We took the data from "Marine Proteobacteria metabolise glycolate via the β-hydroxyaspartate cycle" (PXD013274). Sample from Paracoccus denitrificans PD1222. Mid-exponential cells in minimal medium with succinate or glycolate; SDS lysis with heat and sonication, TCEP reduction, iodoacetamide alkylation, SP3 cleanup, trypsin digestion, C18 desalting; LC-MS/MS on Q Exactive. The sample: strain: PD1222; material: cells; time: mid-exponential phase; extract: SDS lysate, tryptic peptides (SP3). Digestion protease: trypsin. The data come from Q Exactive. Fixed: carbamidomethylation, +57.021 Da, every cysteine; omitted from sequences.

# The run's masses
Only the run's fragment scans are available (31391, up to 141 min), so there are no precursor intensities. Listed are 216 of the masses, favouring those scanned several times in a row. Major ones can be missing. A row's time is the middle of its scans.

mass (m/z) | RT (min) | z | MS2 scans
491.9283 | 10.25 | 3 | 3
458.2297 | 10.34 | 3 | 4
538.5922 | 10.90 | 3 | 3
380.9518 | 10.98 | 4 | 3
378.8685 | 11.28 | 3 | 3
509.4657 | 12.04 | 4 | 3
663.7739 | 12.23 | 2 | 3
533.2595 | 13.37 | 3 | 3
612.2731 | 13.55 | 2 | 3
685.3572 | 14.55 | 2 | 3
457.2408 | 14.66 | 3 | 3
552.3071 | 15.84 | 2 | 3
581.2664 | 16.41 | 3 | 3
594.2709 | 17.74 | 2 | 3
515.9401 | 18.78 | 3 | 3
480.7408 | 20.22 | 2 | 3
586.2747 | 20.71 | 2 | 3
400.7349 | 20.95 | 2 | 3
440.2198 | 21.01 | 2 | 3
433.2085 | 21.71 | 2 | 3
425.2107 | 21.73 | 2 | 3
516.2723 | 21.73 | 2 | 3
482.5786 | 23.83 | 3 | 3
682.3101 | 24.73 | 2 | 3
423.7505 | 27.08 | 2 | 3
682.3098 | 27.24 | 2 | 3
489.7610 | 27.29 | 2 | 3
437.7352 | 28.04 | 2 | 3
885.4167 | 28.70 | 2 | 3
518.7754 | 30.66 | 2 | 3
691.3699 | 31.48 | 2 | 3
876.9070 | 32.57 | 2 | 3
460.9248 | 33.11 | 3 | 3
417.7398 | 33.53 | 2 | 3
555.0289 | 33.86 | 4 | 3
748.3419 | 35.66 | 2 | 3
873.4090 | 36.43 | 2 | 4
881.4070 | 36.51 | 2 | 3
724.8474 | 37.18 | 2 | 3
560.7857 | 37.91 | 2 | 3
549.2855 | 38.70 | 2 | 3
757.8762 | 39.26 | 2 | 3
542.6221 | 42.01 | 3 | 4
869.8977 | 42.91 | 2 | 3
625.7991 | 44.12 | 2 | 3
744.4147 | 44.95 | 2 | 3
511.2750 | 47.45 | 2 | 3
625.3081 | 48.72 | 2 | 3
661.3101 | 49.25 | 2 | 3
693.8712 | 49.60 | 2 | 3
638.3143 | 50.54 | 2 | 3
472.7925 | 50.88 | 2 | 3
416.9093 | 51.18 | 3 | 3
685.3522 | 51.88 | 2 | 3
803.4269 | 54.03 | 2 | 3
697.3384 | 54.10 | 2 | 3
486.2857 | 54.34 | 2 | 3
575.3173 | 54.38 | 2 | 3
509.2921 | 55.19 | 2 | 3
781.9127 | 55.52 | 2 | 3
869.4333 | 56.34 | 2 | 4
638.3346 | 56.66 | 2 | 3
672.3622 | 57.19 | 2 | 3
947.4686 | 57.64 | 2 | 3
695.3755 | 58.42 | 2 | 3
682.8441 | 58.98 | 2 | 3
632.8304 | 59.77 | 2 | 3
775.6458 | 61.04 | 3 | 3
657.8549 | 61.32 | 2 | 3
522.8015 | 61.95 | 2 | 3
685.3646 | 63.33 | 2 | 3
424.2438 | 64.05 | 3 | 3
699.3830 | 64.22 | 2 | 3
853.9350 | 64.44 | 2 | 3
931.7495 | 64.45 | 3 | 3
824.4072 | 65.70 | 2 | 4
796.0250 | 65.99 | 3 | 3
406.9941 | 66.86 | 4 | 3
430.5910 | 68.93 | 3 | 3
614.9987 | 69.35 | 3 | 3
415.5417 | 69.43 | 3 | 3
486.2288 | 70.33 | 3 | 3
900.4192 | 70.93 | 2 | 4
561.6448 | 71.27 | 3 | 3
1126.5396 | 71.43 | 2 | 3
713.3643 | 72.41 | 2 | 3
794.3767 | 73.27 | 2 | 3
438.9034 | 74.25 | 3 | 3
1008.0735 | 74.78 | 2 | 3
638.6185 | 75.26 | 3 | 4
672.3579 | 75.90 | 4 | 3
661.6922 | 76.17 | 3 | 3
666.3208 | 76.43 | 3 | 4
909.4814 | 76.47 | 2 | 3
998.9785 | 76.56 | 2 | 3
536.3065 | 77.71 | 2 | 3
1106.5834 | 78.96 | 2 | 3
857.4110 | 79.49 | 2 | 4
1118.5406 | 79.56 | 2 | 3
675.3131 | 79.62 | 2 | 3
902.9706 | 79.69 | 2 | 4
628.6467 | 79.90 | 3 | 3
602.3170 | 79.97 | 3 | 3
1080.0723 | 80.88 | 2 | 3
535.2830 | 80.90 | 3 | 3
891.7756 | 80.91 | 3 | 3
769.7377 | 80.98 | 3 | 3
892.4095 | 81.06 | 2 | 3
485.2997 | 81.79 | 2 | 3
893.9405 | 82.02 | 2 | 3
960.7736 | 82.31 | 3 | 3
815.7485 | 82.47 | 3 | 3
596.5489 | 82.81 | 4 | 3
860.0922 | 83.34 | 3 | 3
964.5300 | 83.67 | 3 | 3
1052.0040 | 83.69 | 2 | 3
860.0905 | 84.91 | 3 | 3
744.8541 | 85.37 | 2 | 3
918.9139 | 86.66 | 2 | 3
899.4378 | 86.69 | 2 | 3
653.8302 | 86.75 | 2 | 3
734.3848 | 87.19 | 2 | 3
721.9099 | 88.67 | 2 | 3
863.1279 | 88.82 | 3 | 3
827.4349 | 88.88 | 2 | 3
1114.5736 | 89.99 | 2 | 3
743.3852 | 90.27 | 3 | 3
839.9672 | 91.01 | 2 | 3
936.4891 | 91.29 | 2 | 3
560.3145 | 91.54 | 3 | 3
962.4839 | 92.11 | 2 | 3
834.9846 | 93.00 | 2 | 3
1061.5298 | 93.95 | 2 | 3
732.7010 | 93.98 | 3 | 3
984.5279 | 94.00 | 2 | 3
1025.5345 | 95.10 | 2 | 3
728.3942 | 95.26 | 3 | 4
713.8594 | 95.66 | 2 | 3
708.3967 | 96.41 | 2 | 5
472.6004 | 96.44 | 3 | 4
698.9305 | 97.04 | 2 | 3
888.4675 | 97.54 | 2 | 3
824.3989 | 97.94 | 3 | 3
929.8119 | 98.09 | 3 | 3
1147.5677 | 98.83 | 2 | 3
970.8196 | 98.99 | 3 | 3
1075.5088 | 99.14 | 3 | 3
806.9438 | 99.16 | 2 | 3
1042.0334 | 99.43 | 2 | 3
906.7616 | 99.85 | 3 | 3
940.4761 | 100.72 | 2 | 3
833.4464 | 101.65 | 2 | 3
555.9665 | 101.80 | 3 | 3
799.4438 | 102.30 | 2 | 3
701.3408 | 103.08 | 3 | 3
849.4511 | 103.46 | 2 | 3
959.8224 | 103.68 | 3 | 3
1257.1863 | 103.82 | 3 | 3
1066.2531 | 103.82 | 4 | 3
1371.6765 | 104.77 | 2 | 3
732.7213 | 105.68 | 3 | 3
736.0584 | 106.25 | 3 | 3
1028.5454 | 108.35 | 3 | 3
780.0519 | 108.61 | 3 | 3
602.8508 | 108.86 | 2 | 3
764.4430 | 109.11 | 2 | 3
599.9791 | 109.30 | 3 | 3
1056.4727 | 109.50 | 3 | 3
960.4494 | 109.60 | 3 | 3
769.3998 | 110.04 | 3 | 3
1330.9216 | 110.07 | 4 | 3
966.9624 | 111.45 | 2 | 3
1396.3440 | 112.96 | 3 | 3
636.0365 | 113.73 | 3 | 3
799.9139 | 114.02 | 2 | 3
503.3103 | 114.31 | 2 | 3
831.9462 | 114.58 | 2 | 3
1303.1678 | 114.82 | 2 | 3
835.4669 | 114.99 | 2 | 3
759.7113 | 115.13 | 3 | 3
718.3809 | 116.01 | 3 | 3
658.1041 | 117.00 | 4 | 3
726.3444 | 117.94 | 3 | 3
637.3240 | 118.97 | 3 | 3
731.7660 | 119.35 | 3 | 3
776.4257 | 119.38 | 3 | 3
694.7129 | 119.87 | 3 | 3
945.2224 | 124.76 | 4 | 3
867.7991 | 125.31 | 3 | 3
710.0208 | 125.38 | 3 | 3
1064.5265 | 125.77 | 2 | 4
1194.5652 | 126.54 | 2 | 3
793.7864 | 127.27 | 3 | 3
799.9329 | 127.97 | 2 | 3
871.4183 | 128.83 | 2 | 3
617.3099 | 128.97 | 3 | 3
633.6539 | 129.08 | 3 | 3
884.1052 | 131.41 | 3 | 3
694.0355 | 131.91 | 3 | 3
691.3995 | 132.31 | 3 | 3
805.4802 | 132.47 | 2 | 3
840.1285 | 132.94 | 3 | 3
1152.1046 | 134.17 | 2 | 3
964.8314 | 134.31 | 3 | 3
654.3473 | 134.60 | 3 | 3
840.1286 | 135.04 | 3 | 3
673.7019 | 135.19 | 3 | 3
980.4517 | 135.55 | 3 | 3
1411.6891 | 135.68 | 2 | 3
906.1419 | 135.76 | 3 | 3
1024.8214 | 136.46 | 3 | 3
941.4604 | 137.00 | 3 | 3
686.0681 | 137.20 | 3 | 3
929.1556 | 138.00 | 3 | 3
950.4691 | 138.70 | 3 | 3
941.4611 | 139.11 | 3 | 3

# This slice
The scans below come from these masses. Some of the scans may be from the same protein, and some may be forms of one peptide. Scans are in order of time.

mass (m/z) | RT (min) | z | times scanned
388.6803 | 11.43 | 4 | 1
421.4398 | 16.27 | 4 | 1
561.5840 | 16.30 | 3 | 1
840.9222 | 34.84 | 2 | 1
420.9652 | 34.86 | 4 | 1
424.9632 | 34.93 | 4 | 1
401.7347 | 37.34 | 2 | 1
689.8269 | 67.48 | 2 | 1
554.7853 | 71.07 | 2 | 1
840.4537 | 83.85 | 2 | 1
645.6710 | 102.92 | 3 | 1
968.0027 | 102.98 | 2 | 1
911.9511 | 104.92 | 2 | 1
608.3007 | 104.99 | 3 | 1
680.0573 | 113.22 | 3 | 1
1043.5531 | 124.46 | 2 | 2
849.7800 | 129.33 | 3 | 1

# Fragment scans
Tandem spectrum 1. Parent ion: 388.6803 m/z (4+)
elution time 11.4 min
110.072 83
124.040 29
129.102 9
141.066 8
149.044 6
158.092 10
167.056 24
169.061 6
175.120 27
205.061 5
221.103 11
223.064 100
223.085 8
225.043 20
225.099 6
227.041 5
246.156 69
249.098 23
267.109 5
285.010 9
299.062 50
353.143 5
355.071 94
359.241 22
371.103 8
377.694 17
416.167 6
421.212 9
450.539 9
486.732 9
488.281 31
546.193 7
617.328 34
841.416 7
Fragment assignments: 175.120: y1 +R, 246.156: y2 +A, 359.241: y3 +I, 488.281: y4 +E, 617.328: y5 +E, 377.694: y6(2+) +H, 841.416: y7 +S, 421.212: y7(2+), 486.732: y8(2+) +M, 169.061: b2-NH3, 158.092: a2, 225.099: internal SH, 249.098: internal HE-H2O, 267.109: internal HE, 110.072: imm. H
Candidate: NAQHEMSHEEIAR 99%
From: DUF465 domain-containing protein (Pden_2203, A1B451)

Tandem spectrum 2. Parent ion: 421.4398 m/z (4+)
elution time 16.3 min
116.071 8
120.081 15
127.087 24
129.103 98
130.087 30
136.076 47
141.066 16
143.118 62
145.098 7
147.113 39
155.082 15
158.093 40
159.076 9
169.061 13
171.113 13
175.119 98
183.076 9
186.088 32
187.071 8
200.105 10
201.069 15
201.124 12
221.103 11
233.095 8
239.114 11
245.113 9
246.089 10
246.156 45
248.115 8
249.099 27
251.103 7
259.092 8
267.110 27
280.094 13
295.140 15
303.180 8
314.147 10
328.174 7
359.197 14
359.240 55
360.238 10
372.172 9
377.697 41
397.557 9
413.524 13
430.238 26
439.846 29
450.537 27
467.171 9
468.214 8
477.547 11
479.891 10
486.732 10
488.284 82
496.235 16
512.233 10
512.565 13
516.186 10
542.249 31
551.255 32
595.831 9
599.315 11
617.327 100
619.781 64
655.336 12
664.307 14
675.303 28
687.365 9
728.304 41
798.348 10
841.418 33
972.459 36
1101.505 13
Against scan 1, the neutral mass is about 131.04 Da heavier. Recurring here: that scan's y1, y2, y3, y4, y5, y6(2+), y7 and y8(2+).
Fragment assignments: 175.119: y1 +R, 246.156: y2 +A, 359.240: y3 +I, 488.284: y4 +E, 617.327: y5 +E, 377.697: y6(2+) +H, 841.418: y7 +S, 972.459: y8 +M, 486.732: y8(2+), 1101.505: y9 +E, 551.255: y9(2+), 619.781: y10(2+) +H, 413.524: y10(3+), 479.891: y12(3+) +AQ, 246.089: b2 +MN, 158.093: y1-NH3, 599.315: y5-H2O, 542.249: y9-H2O(2+), 675.303: y11-NH3(2+), 186.088: internal NA, 200.105: internal AQ, 239.114: internal HE-CO, 249.099: internal HE-H2O, 259.092: internal EE, 267.110: internal HE, 314.147: internal NAQ
Candidate: MNAQHEMSHEEIAR 99%
From: DUF465 domain-containing protein (Pden_2203, A1B451)

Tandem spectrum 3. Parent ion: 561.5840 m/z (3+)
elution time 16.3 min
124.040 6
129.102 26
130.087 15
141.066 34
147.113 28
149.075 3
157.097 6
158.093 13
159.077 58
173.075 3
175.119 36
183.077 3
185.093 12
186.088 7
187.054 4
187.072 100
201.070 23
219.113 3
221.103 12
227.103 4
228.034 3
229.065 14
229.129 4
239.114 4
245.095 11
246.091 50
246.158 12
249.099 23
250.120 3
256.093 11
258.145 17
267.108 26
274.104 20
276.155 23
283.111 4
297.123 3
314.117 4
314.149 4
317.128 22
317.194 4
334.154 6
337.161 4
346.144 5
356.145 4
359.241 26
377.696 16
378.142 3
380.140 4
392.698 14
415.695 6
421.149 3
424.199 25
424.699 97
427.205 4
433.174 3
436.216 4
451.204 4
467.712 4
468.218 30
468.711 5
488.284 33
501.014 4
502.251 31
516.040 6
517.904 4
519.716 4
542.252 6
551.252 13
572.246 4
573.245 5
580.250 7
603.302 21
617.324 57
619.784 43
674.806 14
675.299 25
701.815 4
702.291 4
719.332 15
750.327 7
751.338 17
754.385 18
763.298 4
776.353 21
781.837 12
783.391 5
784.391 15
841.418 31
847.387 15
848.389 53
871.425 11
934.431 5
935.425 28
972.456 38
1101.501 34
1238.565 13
Same neutral mass as scan 2, in a different charge state and at about the same time. The peaks in common include that scan's y4, y5, y6(2+), y7, y8, y9, y9(2+) and y10(2+).
Fragment assignments: 175.119: y1 +R, 246.158: y2 +A, 359.241: y3 +I, 488.284: y4 +E, 617.324: y5 +E, 754.385: y6 +H, 377.696: y6(2+), 841.418: y7 +S, 972.456: y8 +M, 1101.501: y9 +E, 551.252: y9(2+), 1238.565: y10 +H, 619.784: y10(2+), 719.332: y12(2+) +AQ, 776.353: y13(2+) +N, 517.904: y13(3+), 246.091: b2 +MN, 317.128: b3 +A, 356.145: b6(2+) +QHE, 158.093: y1-NH3, 229.129: y2-NH3, 542.252: y9-H2O(2+), 674.806: y11-H2O(2+), 675.299: y11-NH3(2+), 229.065: b2-NH3, 283.111: b5-NH3(2+), 337.161: internal AQH, 451.204: internal NAQH
Candidate: MNAQHEMSHEEIAR 99%
From: DUF465 domain-containing protein (Pden_2203, A1B451)
Further peaks fit a co-eluting peptide: GESPM(ox)TPEEK, charge 2, m/z 560.74; its peaks: 147.113: y1, 187.072: b2, 274.104: b3, 276.155: y2, 502.251: y4, 603.302: y5, 847.387: y7

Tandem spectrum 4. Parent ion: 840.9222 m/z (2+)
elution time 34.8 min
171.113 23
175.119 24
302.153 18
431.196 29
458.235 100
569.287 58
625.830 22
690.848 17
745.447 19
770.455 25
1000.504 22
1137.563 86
Fragment assignments: 175.119: y1 +R, 458.235: y4 +PGE, 770.455: y7 +ALK, 1000.504: y9 +DD, 1137.563: y10 +H, 569.287: y10(2+), 625.830: y11(2+) +I, 171.113: b2 +AV, 302.153: b3 +M, 431.196: b4 +E
Candidate: AVMEIHDDALKPGER 99%
From: Adenine phosphoribosyltransferase (apt, A1B843)

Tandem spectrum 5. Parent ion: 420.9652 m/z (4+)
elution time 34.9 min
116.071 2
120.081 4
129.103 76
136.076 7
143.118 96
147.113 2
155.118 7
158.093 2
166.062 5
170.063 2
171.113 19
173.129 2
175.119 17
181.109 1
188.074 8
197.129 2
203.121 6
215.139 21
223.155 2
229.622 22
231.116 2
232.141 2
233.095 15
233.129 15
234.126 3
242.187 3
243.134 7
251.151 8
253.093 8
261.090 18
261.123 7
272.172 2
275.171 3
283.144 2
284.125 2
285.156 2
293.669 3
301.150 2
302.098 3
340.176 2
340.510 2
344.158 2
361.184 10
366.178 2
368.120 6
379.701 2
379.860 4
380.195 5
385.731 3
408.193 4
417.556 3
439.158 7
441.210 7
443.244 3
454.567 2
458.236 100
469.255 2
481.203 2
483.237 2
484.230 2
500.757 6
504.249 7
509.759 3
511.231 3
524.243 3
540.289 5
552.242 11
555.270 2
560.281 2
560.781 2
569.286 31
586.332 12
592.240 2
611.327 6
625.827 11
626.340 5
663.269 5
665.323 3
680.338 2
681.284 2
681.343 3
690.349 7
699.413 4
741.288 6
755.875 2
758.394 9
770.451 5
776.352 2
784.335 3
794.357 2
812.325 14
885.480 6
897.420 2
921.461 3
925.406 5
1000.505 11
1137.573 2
The same neutral mass as scan 4, at another charge and at about the same time. Shared peaks include scan 4's b2, y1, y4, y7, y9, y10, y10(2+) and y11(2+).
Fragment assignments: 175.119: y1 +R, 361.184: y3 +GE, 458.236: y4 +P, 229.622: y4(2+), 586.332: y5 +K, 293.669: y5(2+), 699.413: y6 +L, 770.451: y7 +A, 385.731: y7(2+), 885.480: y8 +D, 443.244: y8(2+), 1000.505: y9 +D, 500.757: y9(2+), 1137.573: y10 +H, 569.286: y10(2+), 379.860: y10(3+), 625.827: y11(2+) +I, 417.556: y11(3+), 690.349: y12(2+) +E, 755.875: y13(2+) +M, 504.249: y13(3+), 171.113: b2 +AV, 681.343: b6, 158.093: y1-NH3, 344.158: y3-NH3, 441.210: y4-NH3, 285.156: y5-NH3(2+), 560.281: y10-H2O(2+), 680.338: b13-H2O(2+), 143.118: a2, 203.121: internal VM-CO, 223.155: internal IH-CO, 231.116: internal VM, 233.095: internal ME-CO, 242.187: internal LK, 251.151: internal IH, 253.093: internal HD, 261.090: internal ME, 284.125: internal PGE, 302.098: internal DDA, 366.178: internal IHD, 368.120: internal HDD, 380.195: internal EIH, 439.158: internal HDDA, 481.203: internal IHDD, 511.231: internal MEIH, 560.781: y10-H2O(2+)+i
Candidate: AVMEIHDDALKPGER 99%
From: Adenine phosphoribosyltransferase (apt, A1B843)
Further peaks fit a co-eluting peptide: LEPYFAAGHAGK, charge 3, m/z 420.88; its peaks: 147.113: y1, 243.134: b2, 275.171: y3, 469.255: y5, 540.289: y6, 611.327: y7, 758.394: y8, 921.461: y9

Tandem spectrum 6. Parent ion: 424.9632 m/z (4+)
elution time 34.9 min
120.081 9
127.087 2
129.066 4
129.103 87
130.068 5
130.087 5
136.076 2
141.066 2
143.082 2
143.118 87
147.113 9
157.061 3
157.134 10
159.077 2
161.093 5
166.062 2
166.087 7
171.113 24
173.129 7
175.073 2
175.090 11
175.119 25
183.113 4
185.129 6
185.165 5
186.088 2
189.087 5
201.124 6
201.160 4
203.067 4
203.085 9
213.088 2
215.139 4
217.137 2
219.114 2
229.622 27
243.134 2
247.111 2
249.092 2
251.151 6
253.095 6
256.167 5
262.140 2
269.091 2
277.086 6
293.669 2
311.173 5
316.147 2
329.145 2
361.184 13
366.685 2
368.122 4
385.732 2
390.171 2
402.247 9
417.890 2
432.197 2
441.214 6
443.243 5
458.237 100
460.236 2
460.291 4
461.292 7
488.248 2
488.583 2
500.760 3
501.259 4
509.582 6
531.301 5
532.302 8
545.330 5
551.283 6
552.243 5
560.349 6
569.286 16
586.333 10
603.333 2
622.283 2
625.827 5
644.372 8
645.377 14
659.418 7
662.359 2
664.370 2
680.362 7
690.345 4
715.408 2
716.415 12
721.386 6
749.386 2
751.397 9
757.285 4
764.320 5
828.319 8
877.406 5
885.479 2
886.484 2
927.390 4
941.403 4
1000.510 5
Relative to scan 5, this peptide measures about 15.99 Da heavier. Recurring here: that scan's y7(2+), y8, y8(2+), y9, y9(2+), y10(2+), y11(2+) and y12(2+). Moved by the same mass, divided by the ion's charge: scan 5's y13(3+) to 509.582.
Fragment assignments: 175.119: y1 +R, 361.184: y3 +GE, 458.237: y4 +P, 229.622: y4(2+), 586.333: y5 +K, 293.669: y5(2+), 385.732: y7(2+) +AL, 885.479: y8 +D, 443.243: y8(2+), 1000.510: y9 +D, 500.760: y9(2+), 569.286: y10(2+) +H, 625.827: y11(2+) +I, 690.345: y12(2+) +E, 509.582: y13(3+) +M(ox), 171.113: b2 +AV, 927.390: b8, 441.214: y4-NH3, 143.118: a2, 157.134: internal AL-CO, 185.129: internal AL, 215.139: internal EI-CO, 243.134: internal EI, 247.111: internal VM(ox), 249.092: internal M(ox)E-CO, 251.151: internal IH, 253.095: internal HD, 277.086: internal M(ox)E, 368.122: internal HDD, 390.171: internal M(ox)EI
Candidate: AVM(ox)EIHDDALKPGER 99%
From: Adenine phosphoribosyltransferase (apt, A1B843)

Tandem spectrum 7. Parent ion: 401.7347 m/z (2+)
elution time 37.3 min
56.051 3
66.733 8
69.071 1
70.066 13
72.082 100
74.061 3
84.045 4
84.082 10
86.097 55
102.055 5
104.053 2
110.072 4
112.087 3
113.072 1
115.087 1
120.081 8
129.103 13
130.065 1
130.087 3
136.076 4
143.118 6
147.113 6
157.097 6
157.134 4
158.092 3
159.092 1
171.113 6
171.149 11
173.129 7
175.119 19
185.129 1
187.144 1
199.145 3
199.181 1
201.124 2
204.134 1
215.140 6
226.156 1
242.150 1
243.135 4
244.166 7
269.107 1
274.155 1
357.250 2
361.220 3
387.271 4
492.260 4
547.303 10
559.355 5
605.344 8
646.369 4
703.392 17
Fragment assignments: 175.119: y1 +R, 387.271: y3 +VL, 547.303: y4 +C, 274.155: y4(2+), 646.369: y5 +V, 703.392: y6 +G, 157.097: b2 +VG, 158.092: y1-NH3, 129.103: a2, 72.082: imm. V, 86.097: imm. L/I, 112.087: imm. R-NH3
Candidate: VGVCVLR 99%
From: GfdT (Pden_2353, A1B4J9)

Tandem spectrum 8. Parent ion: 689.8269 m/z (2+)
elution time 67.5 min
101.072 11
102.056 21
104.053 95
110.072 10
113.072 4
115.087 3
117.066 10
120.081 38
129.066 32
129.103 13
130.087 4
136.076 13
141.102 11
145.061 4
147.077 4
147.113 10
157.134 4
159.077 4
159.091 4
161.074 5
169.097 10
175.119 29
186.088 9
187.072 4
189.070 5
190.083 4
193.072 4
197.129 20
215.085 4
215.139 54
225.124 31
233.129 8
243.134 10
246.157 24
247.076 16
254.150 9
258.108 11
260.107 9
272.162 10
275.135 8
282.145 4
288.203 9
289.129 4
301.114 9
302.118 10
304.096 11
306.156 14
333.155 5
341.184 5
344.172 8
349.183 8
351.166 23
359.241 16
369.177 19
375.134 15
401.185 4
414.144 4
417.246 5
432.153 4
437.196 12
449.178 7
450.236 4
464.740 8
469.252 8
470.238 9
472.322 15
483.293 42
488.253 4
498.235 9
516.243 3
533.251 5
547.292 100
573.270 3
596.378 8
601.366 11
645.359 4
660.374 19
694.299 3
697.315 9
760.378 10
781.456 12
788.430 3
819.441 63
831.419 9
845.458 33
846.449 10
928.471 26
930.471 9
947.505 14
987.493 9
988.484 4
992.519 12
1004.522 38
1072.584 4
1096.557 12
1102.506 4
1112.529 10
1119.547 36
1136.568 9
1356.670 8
Fragment assignments: 175.119: y1 +R, 246.157: y2 +A, 359.241: y3 +L, 472.322: y4 +L, 601.366: y5 +E, 819.441: y7 +MS, 947.505: y8 +Q, 1004.522: y9 +G, 1119.547: y10 +D, 129.066: b2 +AG, 260.107: b3 +M, 375.134: b4 +D, 432.153: b5 +G, 930.471: y8-NH3, 987.493: y9-NH3, 414.144: b5-H2O, 101.072: a2, 301.114: internal DGQ, 304.096: internal GMD, 102.056: imm. E, 104.053: imm. M
Candidate: AGMDGQMSELLAR 99%
From: GfdT (Pden_2353, A1B4J9)
Further peaks fit a co-eluting peptide: ELGSFGQIPGM(ox)VK, charge 2, m/z 689.86; its peaks: 147.113: y1, 243.134: b2, 450.236: y4, 547.292: y5, 660.374: y6, 788.430: y7, 845.458: y8, 992.519: y9

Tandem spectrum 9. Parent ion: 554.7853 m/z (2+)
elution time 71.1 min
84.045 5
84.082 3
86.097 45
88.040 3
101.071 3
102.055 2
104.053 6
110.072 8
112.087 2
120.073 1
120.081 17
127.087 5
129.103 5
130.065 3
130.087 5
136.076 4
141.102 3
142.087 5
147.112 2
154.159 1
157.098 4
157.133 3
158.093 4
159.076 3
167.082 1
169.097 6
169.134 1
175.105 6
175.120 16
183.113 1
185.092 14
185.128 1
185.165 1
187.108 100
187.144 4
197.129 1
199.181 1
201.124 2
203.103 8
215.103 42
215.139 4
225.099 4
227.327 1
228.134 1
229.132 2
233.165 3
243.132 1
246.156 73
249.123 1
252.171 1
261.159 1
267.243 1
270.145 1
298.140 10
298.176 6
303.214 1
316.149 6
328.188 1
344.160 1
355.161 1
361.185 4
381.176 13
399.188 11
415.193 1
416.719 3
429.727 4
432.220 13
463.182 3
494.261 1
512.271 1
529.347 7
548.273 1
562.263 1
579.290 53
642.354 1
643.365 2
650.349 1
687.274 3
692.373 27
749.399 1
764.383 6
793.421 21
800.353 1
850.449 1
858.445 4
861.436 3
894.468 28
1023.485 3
Fragment assignments: 175.120: y1 +R, 246.156: y2 +A, 361.185: y3 +D, 432.220: y4 +A, 579.290: y5 +F, 692.373: y6 +L, 793.421: y7 +T, 894.468: y8 +T, 215.103: b2 +DV, 316.149: b3 +T, 158.093: y1-NH3, 229.132: y2-NH3, 344.160: y3-NH3, 415.193: y4-NH3, 562.263: y5-NH3, 298.140: b3-H2O, 399.188: b4-H2O, 512.271: b5-H2O, 88.040: a1, 187.108: a2, 183.113: internal VT-H2O, 185.092: internal TT-H2O, 187.144: internal TL-CO, 197.129: internal TL-H2O, 201.124: internal VT, 203.103: internal TT, 215.139: internal TL, 233.165: internal LF-CO, 261.159: internal LF, 86.097: imm. L/I, 112.087: imm. R-NH3, 120.081: imm. F
Candidate: DVTTLFADAR 99%
From: Adenine phosphoribosyltransferase (apt, A1B843)

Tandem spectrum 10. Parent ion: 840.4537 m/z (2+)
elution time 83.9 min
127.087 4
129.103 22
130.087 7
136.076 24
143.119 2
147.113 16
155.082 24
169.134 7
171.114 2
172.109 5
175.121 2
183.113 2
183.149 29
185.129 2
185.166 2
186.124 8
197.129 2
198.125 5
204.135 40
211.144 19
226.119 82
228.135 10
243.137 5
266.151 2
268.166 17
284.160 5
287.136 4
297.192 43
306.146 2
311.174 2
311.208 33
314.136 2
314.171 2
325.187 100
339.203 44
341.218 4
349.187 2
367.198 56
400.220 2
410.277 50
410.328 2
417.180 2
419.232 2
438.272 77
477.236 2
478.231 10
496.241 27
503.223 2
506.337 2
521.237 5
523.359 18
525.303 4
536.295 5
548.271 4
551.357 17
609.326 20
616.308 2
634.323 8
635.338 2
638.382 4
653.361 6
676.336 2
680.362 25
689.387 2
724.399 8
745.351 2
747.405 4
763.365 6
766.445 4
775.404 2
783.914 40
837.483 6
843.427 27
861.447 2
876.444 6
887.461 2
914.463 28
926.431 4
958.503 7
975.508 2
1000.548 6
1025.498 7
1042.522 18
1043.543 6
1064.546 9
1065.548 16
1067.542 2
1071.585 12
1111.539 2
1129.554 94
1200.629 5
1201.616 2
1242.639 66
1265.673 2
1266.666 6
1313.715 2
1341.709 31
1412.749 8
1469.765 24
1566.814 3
Fragment assignments: 147.113: y1 +K, 204.135: y2 +G, 367.198: y3 +Y, 496.241: y4 +E, 609.326: y5 +L, 680.362: y6 +A, 843.427: y7 +Y, 914.463: y8 +A, 1042.522: y9 +Q, 1129.554: y10 +S, 1242.639: y11 +I, 1341.709: y12 +V, 1412.749: y13 +A, 1469.765: y14 +G, 1566.814: y15 +P, 783.914: y15(2+), 211.144: b2 +LP, 268.166: b3 +G, 339.203: b4 +A, 438.272: b5 +V, 551.357: b6 +I, 638.382: b7 +S, 766.445: b8 +Q, 837.483: b9 +A, 1000.548: b10 +Y, 1071.585: b11 +A, 1313.715: b13 +LE, 129.103: y1-H2O, 130.087: y1-NH3, 186.124: y2-H2O, 349.187: y3-H2O, 478.231: y4-H2O, 1025.498: y9-NH3, 1111.539: y10-H2O, 775.404: y15-NH3(2+), 183.149: a2, 311.208: a4, 410.277: a5, 523.359: a6, 127.087: internal PG-CO, 143.119: internal AV-CO, 155.082: internal PG, 171.114: internal AV, 185.129: internal AL, 226.119: internal PGA, 228.135: internal GAV, 243.137: internal LE, 287.136: internal SQA, 306.146: internal AYA, 314.171: internal ALE, 325.187: internal PGAV, 341.218: internal GAVI, 400.220: internal ISQA, 419.232: internal AYAL, 477.236: internal YALE, 525.303: internal PGAVIS, 136.076: imm. Y
Candidate: LPGAVISQAYALEYGK 99%
From: Adenine phosphoribosyltransferase (apt, A1B843)

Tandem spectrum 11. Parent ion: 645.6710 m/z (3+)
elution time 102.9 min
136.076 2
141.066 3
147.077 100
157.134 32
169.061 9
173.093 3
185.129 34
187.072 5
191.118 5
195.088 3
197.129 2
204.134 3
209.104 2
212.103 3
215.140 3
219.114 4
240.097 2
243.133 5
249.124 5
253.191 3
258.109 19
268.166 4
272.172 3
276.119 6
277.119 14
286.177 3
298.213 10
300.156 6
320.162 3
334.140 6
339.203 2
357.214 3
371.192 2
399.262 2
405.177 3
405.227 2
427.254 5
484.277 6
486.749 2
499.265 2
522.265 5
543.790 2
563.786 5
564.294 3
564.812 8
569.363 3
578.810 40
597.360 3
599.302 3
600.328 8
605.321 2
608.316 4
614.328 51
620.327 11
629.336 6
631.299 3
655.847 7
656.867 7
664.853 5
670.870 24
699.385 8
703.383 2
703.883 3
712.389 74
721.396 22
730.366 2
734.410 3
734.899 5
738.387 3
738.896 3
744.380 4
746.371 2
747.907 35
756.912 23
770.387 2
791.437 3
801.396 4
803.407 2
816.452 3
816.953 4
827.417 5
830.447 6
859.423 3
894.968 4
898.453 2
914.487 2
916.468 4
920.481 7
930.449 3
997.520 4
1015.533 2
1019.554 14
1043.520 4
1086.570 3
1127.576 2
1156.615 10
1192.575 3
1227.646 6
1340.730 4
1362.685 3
Fragment assignments: 147.077: y2 +GA, 276.119: y3 +E, 185.129: b2 +AL, 298.213: b3 +L, 427.254: b4 +E, 484.277: b5 +G, 597.360: b6 +L, 791.437: b8 +GH, 920.481: b9 +E, 1019.554: b10 +V, 1156.615: b11 +H, 578.810: b11(2+), 1227.646: b12 +A, 614.328: b12(2+), 1340.730: b13 +L, 670.870: b13(2+), 721.396: b14(2+) +T, 756.912: b15(2+) +A, 830.447: b16(2+) +F, 894.968: b17(2+) +E, 258.109: y3-H2O, 405.177: y4-H2O, 997.520: y10-H2O, 563.786: y11-H2O(2+), 605.321: b12-H2O(2+), 712.389: b14-H2O(2+), 747.907: b15-H2O(2+), 157.134: a2, 399.262: a4, 569.363: a6, 169.061: internal EG-H2O, 173.093: internal TA, 187.072: internal EG, 191.118: internal AF-CO, 195.088: internal GH, 197.129: internal LT-H2O, 209.104: internal HA, 215.140: internal LT, 219.114: internal AF, 243.133: internal LE, 249.124: internal FE-CO, 268.166: internal ALT-H2O, 277.119: internal FE, 286.177: internal ALT, 300.156: internal LEG, 320.162: internal TAF, 334.140: internal FEG, 357.214: internal ALTA
Candidate: ALLEGLGHEVHALTAFEGA 99%
From: Adenine phosphoribosyltransferase (apt, A1B843)

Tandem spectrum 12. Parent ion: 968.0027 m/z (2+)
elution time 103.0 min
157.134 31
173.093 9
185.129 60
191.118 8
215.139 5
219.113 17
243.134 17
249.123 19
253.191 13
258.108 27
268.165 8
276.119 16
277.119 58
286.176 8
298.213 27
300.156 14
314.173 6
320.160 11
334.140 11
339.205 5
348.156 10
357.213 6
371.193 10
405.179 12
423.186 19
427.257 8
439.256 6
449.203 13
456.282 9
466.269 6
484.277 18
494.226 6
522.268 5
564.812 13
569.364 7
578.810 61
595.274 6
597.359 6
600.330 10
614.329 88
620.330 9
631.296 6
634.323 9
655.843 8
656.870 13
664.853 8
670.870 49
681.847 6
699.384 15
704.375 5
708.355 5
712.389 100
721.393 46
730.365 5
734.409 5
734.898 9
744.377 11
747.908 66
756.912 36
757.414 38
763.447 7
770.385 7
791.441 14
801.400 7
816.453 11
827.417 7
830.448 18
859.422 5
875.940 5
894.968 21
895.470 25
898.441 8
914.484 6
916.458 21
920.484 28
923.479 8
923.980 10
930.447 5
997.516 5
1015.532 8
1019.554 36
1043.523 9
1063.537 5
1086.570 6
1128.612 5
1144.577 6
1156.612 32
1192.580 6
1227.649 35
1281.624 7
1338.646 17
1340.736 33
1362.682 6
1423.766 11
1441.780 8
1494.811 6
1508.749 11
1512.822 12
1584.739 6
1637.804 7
Same neutral mass as scan 11, in a different charge state and at about the same time. Recurring here: that scan's b12(2+), b13, b13(2+), b14(2+), b15(2+), b16(2+), b17(2+) and y3.
Fragment assignments: 276.119: y3 +EGA, 423.186: y4 +F, 494.226: y5 +A, 595.274: y6 +T, 708.355: y7 +L, 916.458: y9 +HA, 1281.624: y12 +HEV, 1338.646: y13 +G, 1508.749: y15 +GL, 1637.804: y16 +E, 875.940: y17(2+) +L, 185.129: b2 +AL, 298.213: b3 +L, 427.257: b4 +E, 484.277: b5 +G, 597.359: b6 +L, 791.441: b8 +GH, 920.484: b9 +E, 1019.554: b10 +V, 1156.612: b11 +H, 578.810: b11(2+), 1227.649: b12 +A, 614.329: b12(2+), 1340.736: b13 +L, 670.870: b13(2+), 1441.780: b14 +T, 721.393: b14(2+), 1512.822: b15 +A, 756.912: b15(2+), 830.448: b16(2+) +F, 894.968: b17(2+) +E, 923.479: b18(2+) +G, 258.108: y3-H2O, 405.179: y4-H2O, 898.441: y9-H2O, 997.516: y10-H2O, 466.269: b5-H2O, 1423.766: b14-H2O, 712.389: b14-H2O(2+), 1494.811: b15-H2O, 747.908: b15-H2O(2+), 157.134: a2, 456.282: a5, 569.364: a6, 763.447: a8, 1128.612: a11, 173.093: internal TA, 191.118: internal AF-CO, 215.139: internal LT, 219.113: internal AF, 243.134: internal LE, 249.123: internal FE-CO, 268.165: internal ALT-H2O, 277.119: internal FE, 286.176: internal ALT, 300.156: internal LEG, 320.160: internal TAF, 334.140: internal FEG, 348.156: internal AFE, 357.213: internal ALTA, 449.203: internal TAFE, 757.414: b15(2+)+i, 895.470: b17(2+)+i, 923.980: b18(2+)+i
Candidate: ALLEGLGHEVHALTAFEGA 99%
From: Adenine phosphoribosyltransferase (apt, A1B843)

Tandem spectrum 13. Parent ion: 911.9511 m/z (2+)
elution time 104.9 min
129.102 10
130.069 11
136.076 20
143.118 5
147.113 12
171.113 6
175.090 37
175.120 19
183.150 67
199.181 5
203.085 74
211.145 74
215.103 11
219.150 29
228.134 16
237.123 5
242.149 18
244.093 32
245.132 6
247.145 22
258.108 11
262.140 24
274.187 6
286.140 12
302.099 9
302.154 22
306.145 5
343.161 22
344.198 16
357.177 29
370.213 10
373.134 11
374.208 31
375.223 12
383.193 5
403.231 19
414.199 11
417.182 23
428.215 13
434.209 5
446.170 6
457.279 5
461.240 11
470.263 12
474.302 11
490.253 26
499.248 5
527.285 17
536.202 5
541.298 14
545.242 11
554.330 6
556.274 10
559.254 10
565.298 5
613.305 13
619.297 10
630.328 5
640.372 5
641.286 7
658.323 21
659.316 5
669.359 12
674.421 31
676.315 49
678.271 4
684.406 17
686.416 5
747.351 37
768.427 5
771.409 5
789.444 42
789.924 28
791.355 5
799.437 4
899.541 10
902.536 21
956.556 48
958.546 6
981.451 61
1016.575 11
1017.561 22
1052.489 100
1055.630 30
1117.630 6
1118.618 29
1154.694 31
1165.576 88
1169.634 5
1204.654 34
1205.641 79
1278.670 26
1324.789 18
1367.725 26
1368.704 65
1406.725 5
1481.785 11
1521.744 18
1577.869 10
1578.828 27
Fragment assignments: 147.113: y1 +K, 262.140: y2 +D, 375.223: y3 +I, 490.253: y4 +D, 619.297: y5 +E, 676.315: y6 +G, 747.351: y7 +A, 981.451: y9 +AY, 1052.489: y10 +A, 1165.576: y11 +L, 1278.670: y12 +L, 1406.725: y13 +Q, 1521.744: y14 +D, 203.085: b2 +MA, 302.154: b3 +V, 417.182: b4 +D, 545.242: b5 +Q, 658.323: b6 +L, 771.409: b7 +L, 129.102: y1-H2O, 175.090: a2, 630.328: a6, 258.108: internal AGE, 286.140: internal AVD, 302.099: internal GED, 306.145: internal AAY, 343.161: internal VDQ, 357.177: internal DQL, 373.134: internal AGED, 414.199: internal AVDQ, 470.263: internal DQLL, 136.076: imm. Y
Candidate: MAVDQLLAAYAGEDIDK 99%
From: Adenine phosphoribosyltransferase (apt, A1B843)

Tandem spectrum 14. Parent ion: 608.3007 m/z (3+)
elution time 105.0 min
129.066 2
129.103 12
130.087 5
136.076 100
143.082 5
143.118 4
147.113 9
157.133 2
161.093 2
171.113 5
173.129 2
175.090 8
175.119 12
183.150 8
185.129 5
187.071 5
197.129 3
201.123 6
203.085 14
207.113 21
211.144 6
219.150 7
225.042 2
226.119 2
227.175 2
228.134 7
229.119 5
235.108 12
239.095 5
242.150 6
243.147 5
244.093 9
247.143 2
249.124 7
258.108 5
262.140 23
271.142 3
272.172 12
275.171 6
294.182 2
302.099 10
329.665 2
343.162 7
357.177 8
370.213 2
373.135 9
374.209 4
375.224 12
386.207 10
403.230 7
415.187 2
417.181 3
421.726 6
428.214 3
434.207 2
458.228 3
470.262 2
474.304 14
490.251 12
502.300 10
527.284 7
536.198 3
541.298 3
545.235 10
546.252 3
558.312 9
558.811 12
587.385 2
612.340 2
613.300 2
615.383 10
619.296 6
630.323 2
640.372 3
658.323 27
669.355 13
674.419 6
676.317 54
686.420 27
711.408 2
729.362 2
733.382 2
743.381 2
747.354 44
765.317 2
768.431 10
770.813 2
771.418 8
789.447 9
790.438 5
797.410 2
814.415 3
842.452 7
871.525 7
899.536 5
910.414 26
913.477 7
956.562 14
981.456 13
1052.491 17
The same neutral mass as scan 13, in a different charge state and at about the same time. Recurring here: scan 13's y2, y3, y4, y5, y6, y7, y9 and y10.
Fragment assignments: 147.113: y1 +K, 262.140: y2 +D, 375.224: y3 +I, 490.251: y4 +D, 619.296: y5 +E, 676.317: y6 +G, 747.354: y7 +A, 910.414: y8 +Y, 981.456: y9 +A, 1052.491: y10 +A, 203.085: b2 +MA, 417.181: b4 +VD, 545.235: b5 +Q, 658.323: b6 +L, 771.418: b7 +L, 842.452: b8 +A, 913.477: b9 +A, 129.103: y1-H2O, 130.087: y1-NH3, 175.090: a2, 129.066: internal AG, 143.082: internal AA, 143.118: internal AV-CO, 157.133: internal LA-CO, 171.113: internal AV, 185.129: internal LA, 187.071: internal GE, 201.123: internal DI-CO, 207.113: internal AY-CO, 227.175: internal LL, 229.119: internal DI, 235.108: internal AY, 242.150: internal QL, 244.093: internal DQ, 258.108: internal AGE, 302.099: internal GED, 343.162: internal VDQ, 357.177: internal DQL, 373.135: internal AGED, 415.187: internal GEDI, 470.262: internal DQLL, 136.076: imm. Y
Candidate: MAVDQLLAAYAGEDIDK 99%
From: Adenine phosphoribosyltransferase (apt, A1B843)

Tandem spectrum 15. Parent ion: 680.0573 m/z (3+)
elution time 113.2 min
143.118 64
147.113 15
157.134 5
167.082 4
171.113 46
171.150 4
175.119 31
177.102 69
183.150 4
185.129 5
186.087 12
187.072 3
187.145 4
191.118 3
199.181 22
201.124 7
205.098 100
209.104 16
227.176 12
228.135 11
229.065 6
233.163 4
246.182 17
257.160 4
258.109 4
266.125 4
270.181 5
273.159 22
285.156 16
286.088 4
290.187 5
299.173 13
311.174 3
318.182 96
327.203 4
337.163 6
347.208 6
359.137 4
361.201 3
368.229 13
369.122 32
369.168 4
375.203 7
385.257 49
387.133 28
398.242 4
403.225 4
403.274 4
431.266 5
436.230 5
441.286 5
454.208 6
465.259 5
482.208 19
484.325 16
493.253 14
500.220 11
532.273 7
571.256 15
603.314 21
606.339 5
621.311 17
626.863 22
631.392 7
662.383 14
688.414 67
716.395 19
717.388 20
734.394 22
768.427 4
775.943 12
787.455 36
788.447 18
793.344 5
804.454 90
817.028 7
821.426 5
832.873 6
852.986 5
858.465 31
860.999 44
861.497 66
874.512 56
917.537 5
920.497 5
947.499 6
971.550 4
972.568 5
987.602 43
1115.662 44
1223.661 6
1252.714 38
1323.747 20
Fragment assignments: 175.119: y1 +R, 385.257: y3 +PI, 484.325: y4 +V, 631.392: y5 +F, 688.414: y6 +G, 874.512: y8 +SV, 987.602: y9 +L, 1115.662: y10 +Q, 1252.714: y11 +H, 626.863: y11(2+), 1323.747: y12 +A, 662.383: y12(2+), 775.943: y15(2+) +GAV, 804.454: y16(2+) +G, 860.999: y17(2+) +L, 917.537: y18(2+) +I, 205.098: b2 +GF, 318.182: b3 +I, 431.266: b4 +L, 368.229: y3-NH3, 177.102: a2, 290.187: a3, 403.274: a4, 143.118: internal LG-CO, 171.113: internal LG, 186.087: internal GGA, 199.181: internal IL-CO, 201.124: internal LS, 209.104: internal AH, 227.176: internal IL, 228.135: internal LGG, 266.125: internal HQ, 285.156: internal GGAV, 299.173: internal LGGA, 337.163: internal AHQ, 436.230: internal VAHQ, 861.497: y17(2+)+i
Candidate: GFILGGAVAHQLSVGFVPIR 99%
From: Adenine phosphoribosyltransferase (apt, A1B843)

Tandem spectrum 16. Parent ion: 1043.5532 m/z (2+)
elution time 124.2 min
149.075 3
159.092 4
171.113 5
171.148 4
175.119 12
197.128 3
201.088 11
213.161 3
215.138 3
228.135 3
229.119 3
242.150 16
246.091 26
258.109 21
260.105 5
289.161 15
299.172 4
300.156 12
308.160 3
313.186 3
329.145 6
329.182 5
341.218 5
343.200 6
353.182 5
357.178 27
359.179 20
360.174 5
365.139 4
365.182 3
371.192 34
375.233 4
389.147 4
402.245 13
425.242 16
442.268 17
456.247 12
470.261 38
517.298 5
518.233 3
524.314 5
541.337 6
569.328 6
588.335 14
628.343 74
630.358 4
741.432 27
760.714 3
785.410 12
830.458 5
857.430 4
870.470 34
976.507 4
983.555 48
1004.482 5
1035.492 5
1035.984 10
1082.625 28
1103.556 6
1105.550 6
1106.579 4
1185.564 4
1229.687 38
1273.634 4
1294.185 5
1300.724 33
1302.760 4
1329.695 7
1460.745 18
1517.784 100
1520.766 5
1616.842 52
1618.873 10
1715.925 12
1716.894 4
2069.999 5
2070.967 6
Fragment assignments: 175.119: y1 +R, 289.161: y3 +GG, 402.245: y4 +L, 628.343: y6 +PE, 741.432: y7 +L, 870.470: y8 +E, 983.555: y9 +I, 1082.625: y10 +V, 1229.687: y11 +F, 1300.724: y12 +A, 1460.745: y13 +C, 1517.784: y14 +G, 1616.842: y15 +V, 1715.925: y16 +V, 171.113: b2 +LG, 242.150: b3 +A, 371.192: b4 +E, 470.261: b5 +V, 569.328: b6 +V, 857.430: b9 +GCA, 1004.482: b10 +F, 1103.556: b11 +V, 353.182: b4-H2O, 343.200: a4, 442.268: a5, 541.337: a6, 201.088: internal AE, 213.161: internal VI, 228.135: internal LGG, 229.119: internal EV, 258.109: internal GAE, 300.156: internal AEV, 357.178: internal GAEV
Candidate: LGAEVVGCAFVIELPELGGR 99%
From: Adenine phosphoribosyltransferase (apt, A1B843)

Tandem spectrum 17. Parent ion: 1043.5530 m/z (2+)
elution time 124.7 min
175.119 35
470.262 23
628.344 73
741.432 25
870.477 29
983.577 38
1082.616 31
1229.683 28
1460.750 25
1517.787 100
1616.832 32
Same precursor as scan 16. The peaks in common include that scan's y6, y7, y8, y10, y11, y13, y14 and y15.
Fragment assignments: 175.119: y1 +R, 628.344: y6, 741.432: y7 +L, 870.477: y8 +E, 1082.616: y10 +VI, 1229.683: y11 +F, 1460.750: y13 +CA, 1517.787: y14 +G, 1616.832: y15 +V, 470.262: b5
Candidate: LGAEVVGCAFVIELPELGGR 90%
From: Adenine phosphoribosyltransferase (apt, A1B843)

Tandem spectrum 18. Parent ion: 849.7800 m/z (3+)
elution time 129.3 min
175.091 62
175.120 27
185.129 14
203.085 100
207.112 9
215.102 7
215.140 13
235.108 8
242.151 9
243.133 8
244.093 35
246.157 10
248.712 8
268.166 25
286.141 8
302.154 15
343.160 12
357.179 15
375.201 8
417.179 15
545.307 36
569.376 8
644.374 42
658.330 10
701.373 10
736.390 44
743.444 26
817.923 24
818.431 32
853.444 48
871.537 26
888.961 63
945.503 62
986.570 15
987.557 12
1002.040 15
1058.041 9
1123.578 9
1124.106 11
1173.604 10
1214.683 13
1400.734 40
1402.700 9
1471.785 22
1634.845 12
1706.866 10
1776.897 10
Relative to scan 13, this peptide measures about 724.43 Da heavier. Recurring here: scan 13's b2, b3, b4 and b6. Moved by the same mass: that scan's y1 to 871.537 (y8 here), y2 to 986.570 (y9 here), y4 to 1214.683 (y11 here), y6 to 1400.734 (y13 here), y7 to 1471.785 (y14 here).
Fragment assignments: 175.120: y1 +R, 246.157: y2 +A, 375.201: y3 +E, 545.307: y5 +GL, 644.374: y6 +V, 743.444: y7 +V, 871.537: y8 +K, 986.570: y9 +D, 1214.683: y11 +DI, 1400.734: y13 +GE, 1471.785: y14 +A, 736.390: y14(2+), 1634.845: y15 +Y, 817.923: y15(2+), 853.444: y16(2+) +A, 1776.897: y17 +A, 888.961: y17(2+), 945.503: y18(2+) +L, 1002.040: y19(2+) +L, 1123.578: y21(2+) +DQ, 203.085: b2 +MA, 302.154: b3 +V, 417.179: b4 +D, 658.330: b6 +QL, 175.091: a2, 185.129: internal LA, 207.112: internal AY-CO, 215.102: internal VD, 215.140: internal LE-CO, 235.108: internal AY, 242.151: internal QL, 243.133: internal LE, 244.093: internal DQ, 286.141: internal AVD, 343.160: internal VDQ, 357.179: internal DQL, 818.431: y15(2+)+i
Candidate: MAVDQLLAAYAGEDIDKVVGLEAR 99%
From: Adenine phosphoribosyltransferase (apt, A1B843)

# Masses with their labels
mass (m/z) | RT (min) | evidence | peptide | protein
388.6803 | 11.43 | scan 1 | NAQHEMSHEEIAR | DUF465 domain-containing protein (A1B451)
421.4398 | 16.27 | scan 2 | MNAQHEMSHEEIAR | DUF465 domain-containing protein (A1B451)
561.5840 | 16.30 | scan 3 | MNAQHEMSHEEIAR | DUF465 domain-containing protein (A1B451)
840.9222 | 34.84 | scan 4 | AVMEIHDDALKPGER | apt
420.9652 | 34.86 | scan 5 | AVMEIHDDALKPGER | apt
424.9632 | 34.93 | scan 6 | AVM(ox)EIHDDALKPGER | apt
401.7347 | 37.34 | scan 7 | VGVCVLR | GfdT (A1B4J9)
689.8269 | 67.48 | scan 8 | AGMDGQMSELLAR | GfdT (A1B4J9)
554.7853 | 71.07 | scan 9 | DVTTLFADAR | apt
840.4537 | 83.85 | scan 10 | LPGAVISQAYALEYGK | apt
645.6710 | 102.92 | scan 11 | ALLEGLGHEVHALTAFEGA | apt
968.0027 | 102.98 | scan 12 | ALLEGLGHEVHALTAFEGA | apt
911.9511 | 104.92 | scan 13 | MAVDQLLAAYAGEDIDK | apt
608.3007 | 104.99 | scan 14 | MAVDQLLAAYAGEDIDK | apt
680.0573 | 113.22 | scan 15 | GFILGGAVAHQLSVGFVPIR | apt
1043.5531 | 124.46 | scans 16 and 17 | LGAEVVGCAFVIELPELGGR | apt
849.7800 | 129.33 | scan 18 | MAVDQLLAAYAGEDIDKVVGLEAR | apt

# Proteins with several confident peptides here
- Scans 1, 2 and 3: 2 peptides of DUF465 domain-containing protein (Pden_2203, A1B451). These scans cover residues 1-14 of its 72 residues.
- Scans 4, 5, 6, 9, 10, 11, 12, 13, 14, 15, 16, 17 and 18: 8 peptides of Adenine phosphoribosyltransferase (apt, A1B843). These scans cover residues 34-43, 47-90, 95-125 and 149-187 of its 187 residues.
- Scans 7 and 8: 2 peptides of GfdT (Pden_2353, A1B4J9). These scans cover residues 111-117 and 348-360 of its 393 residues.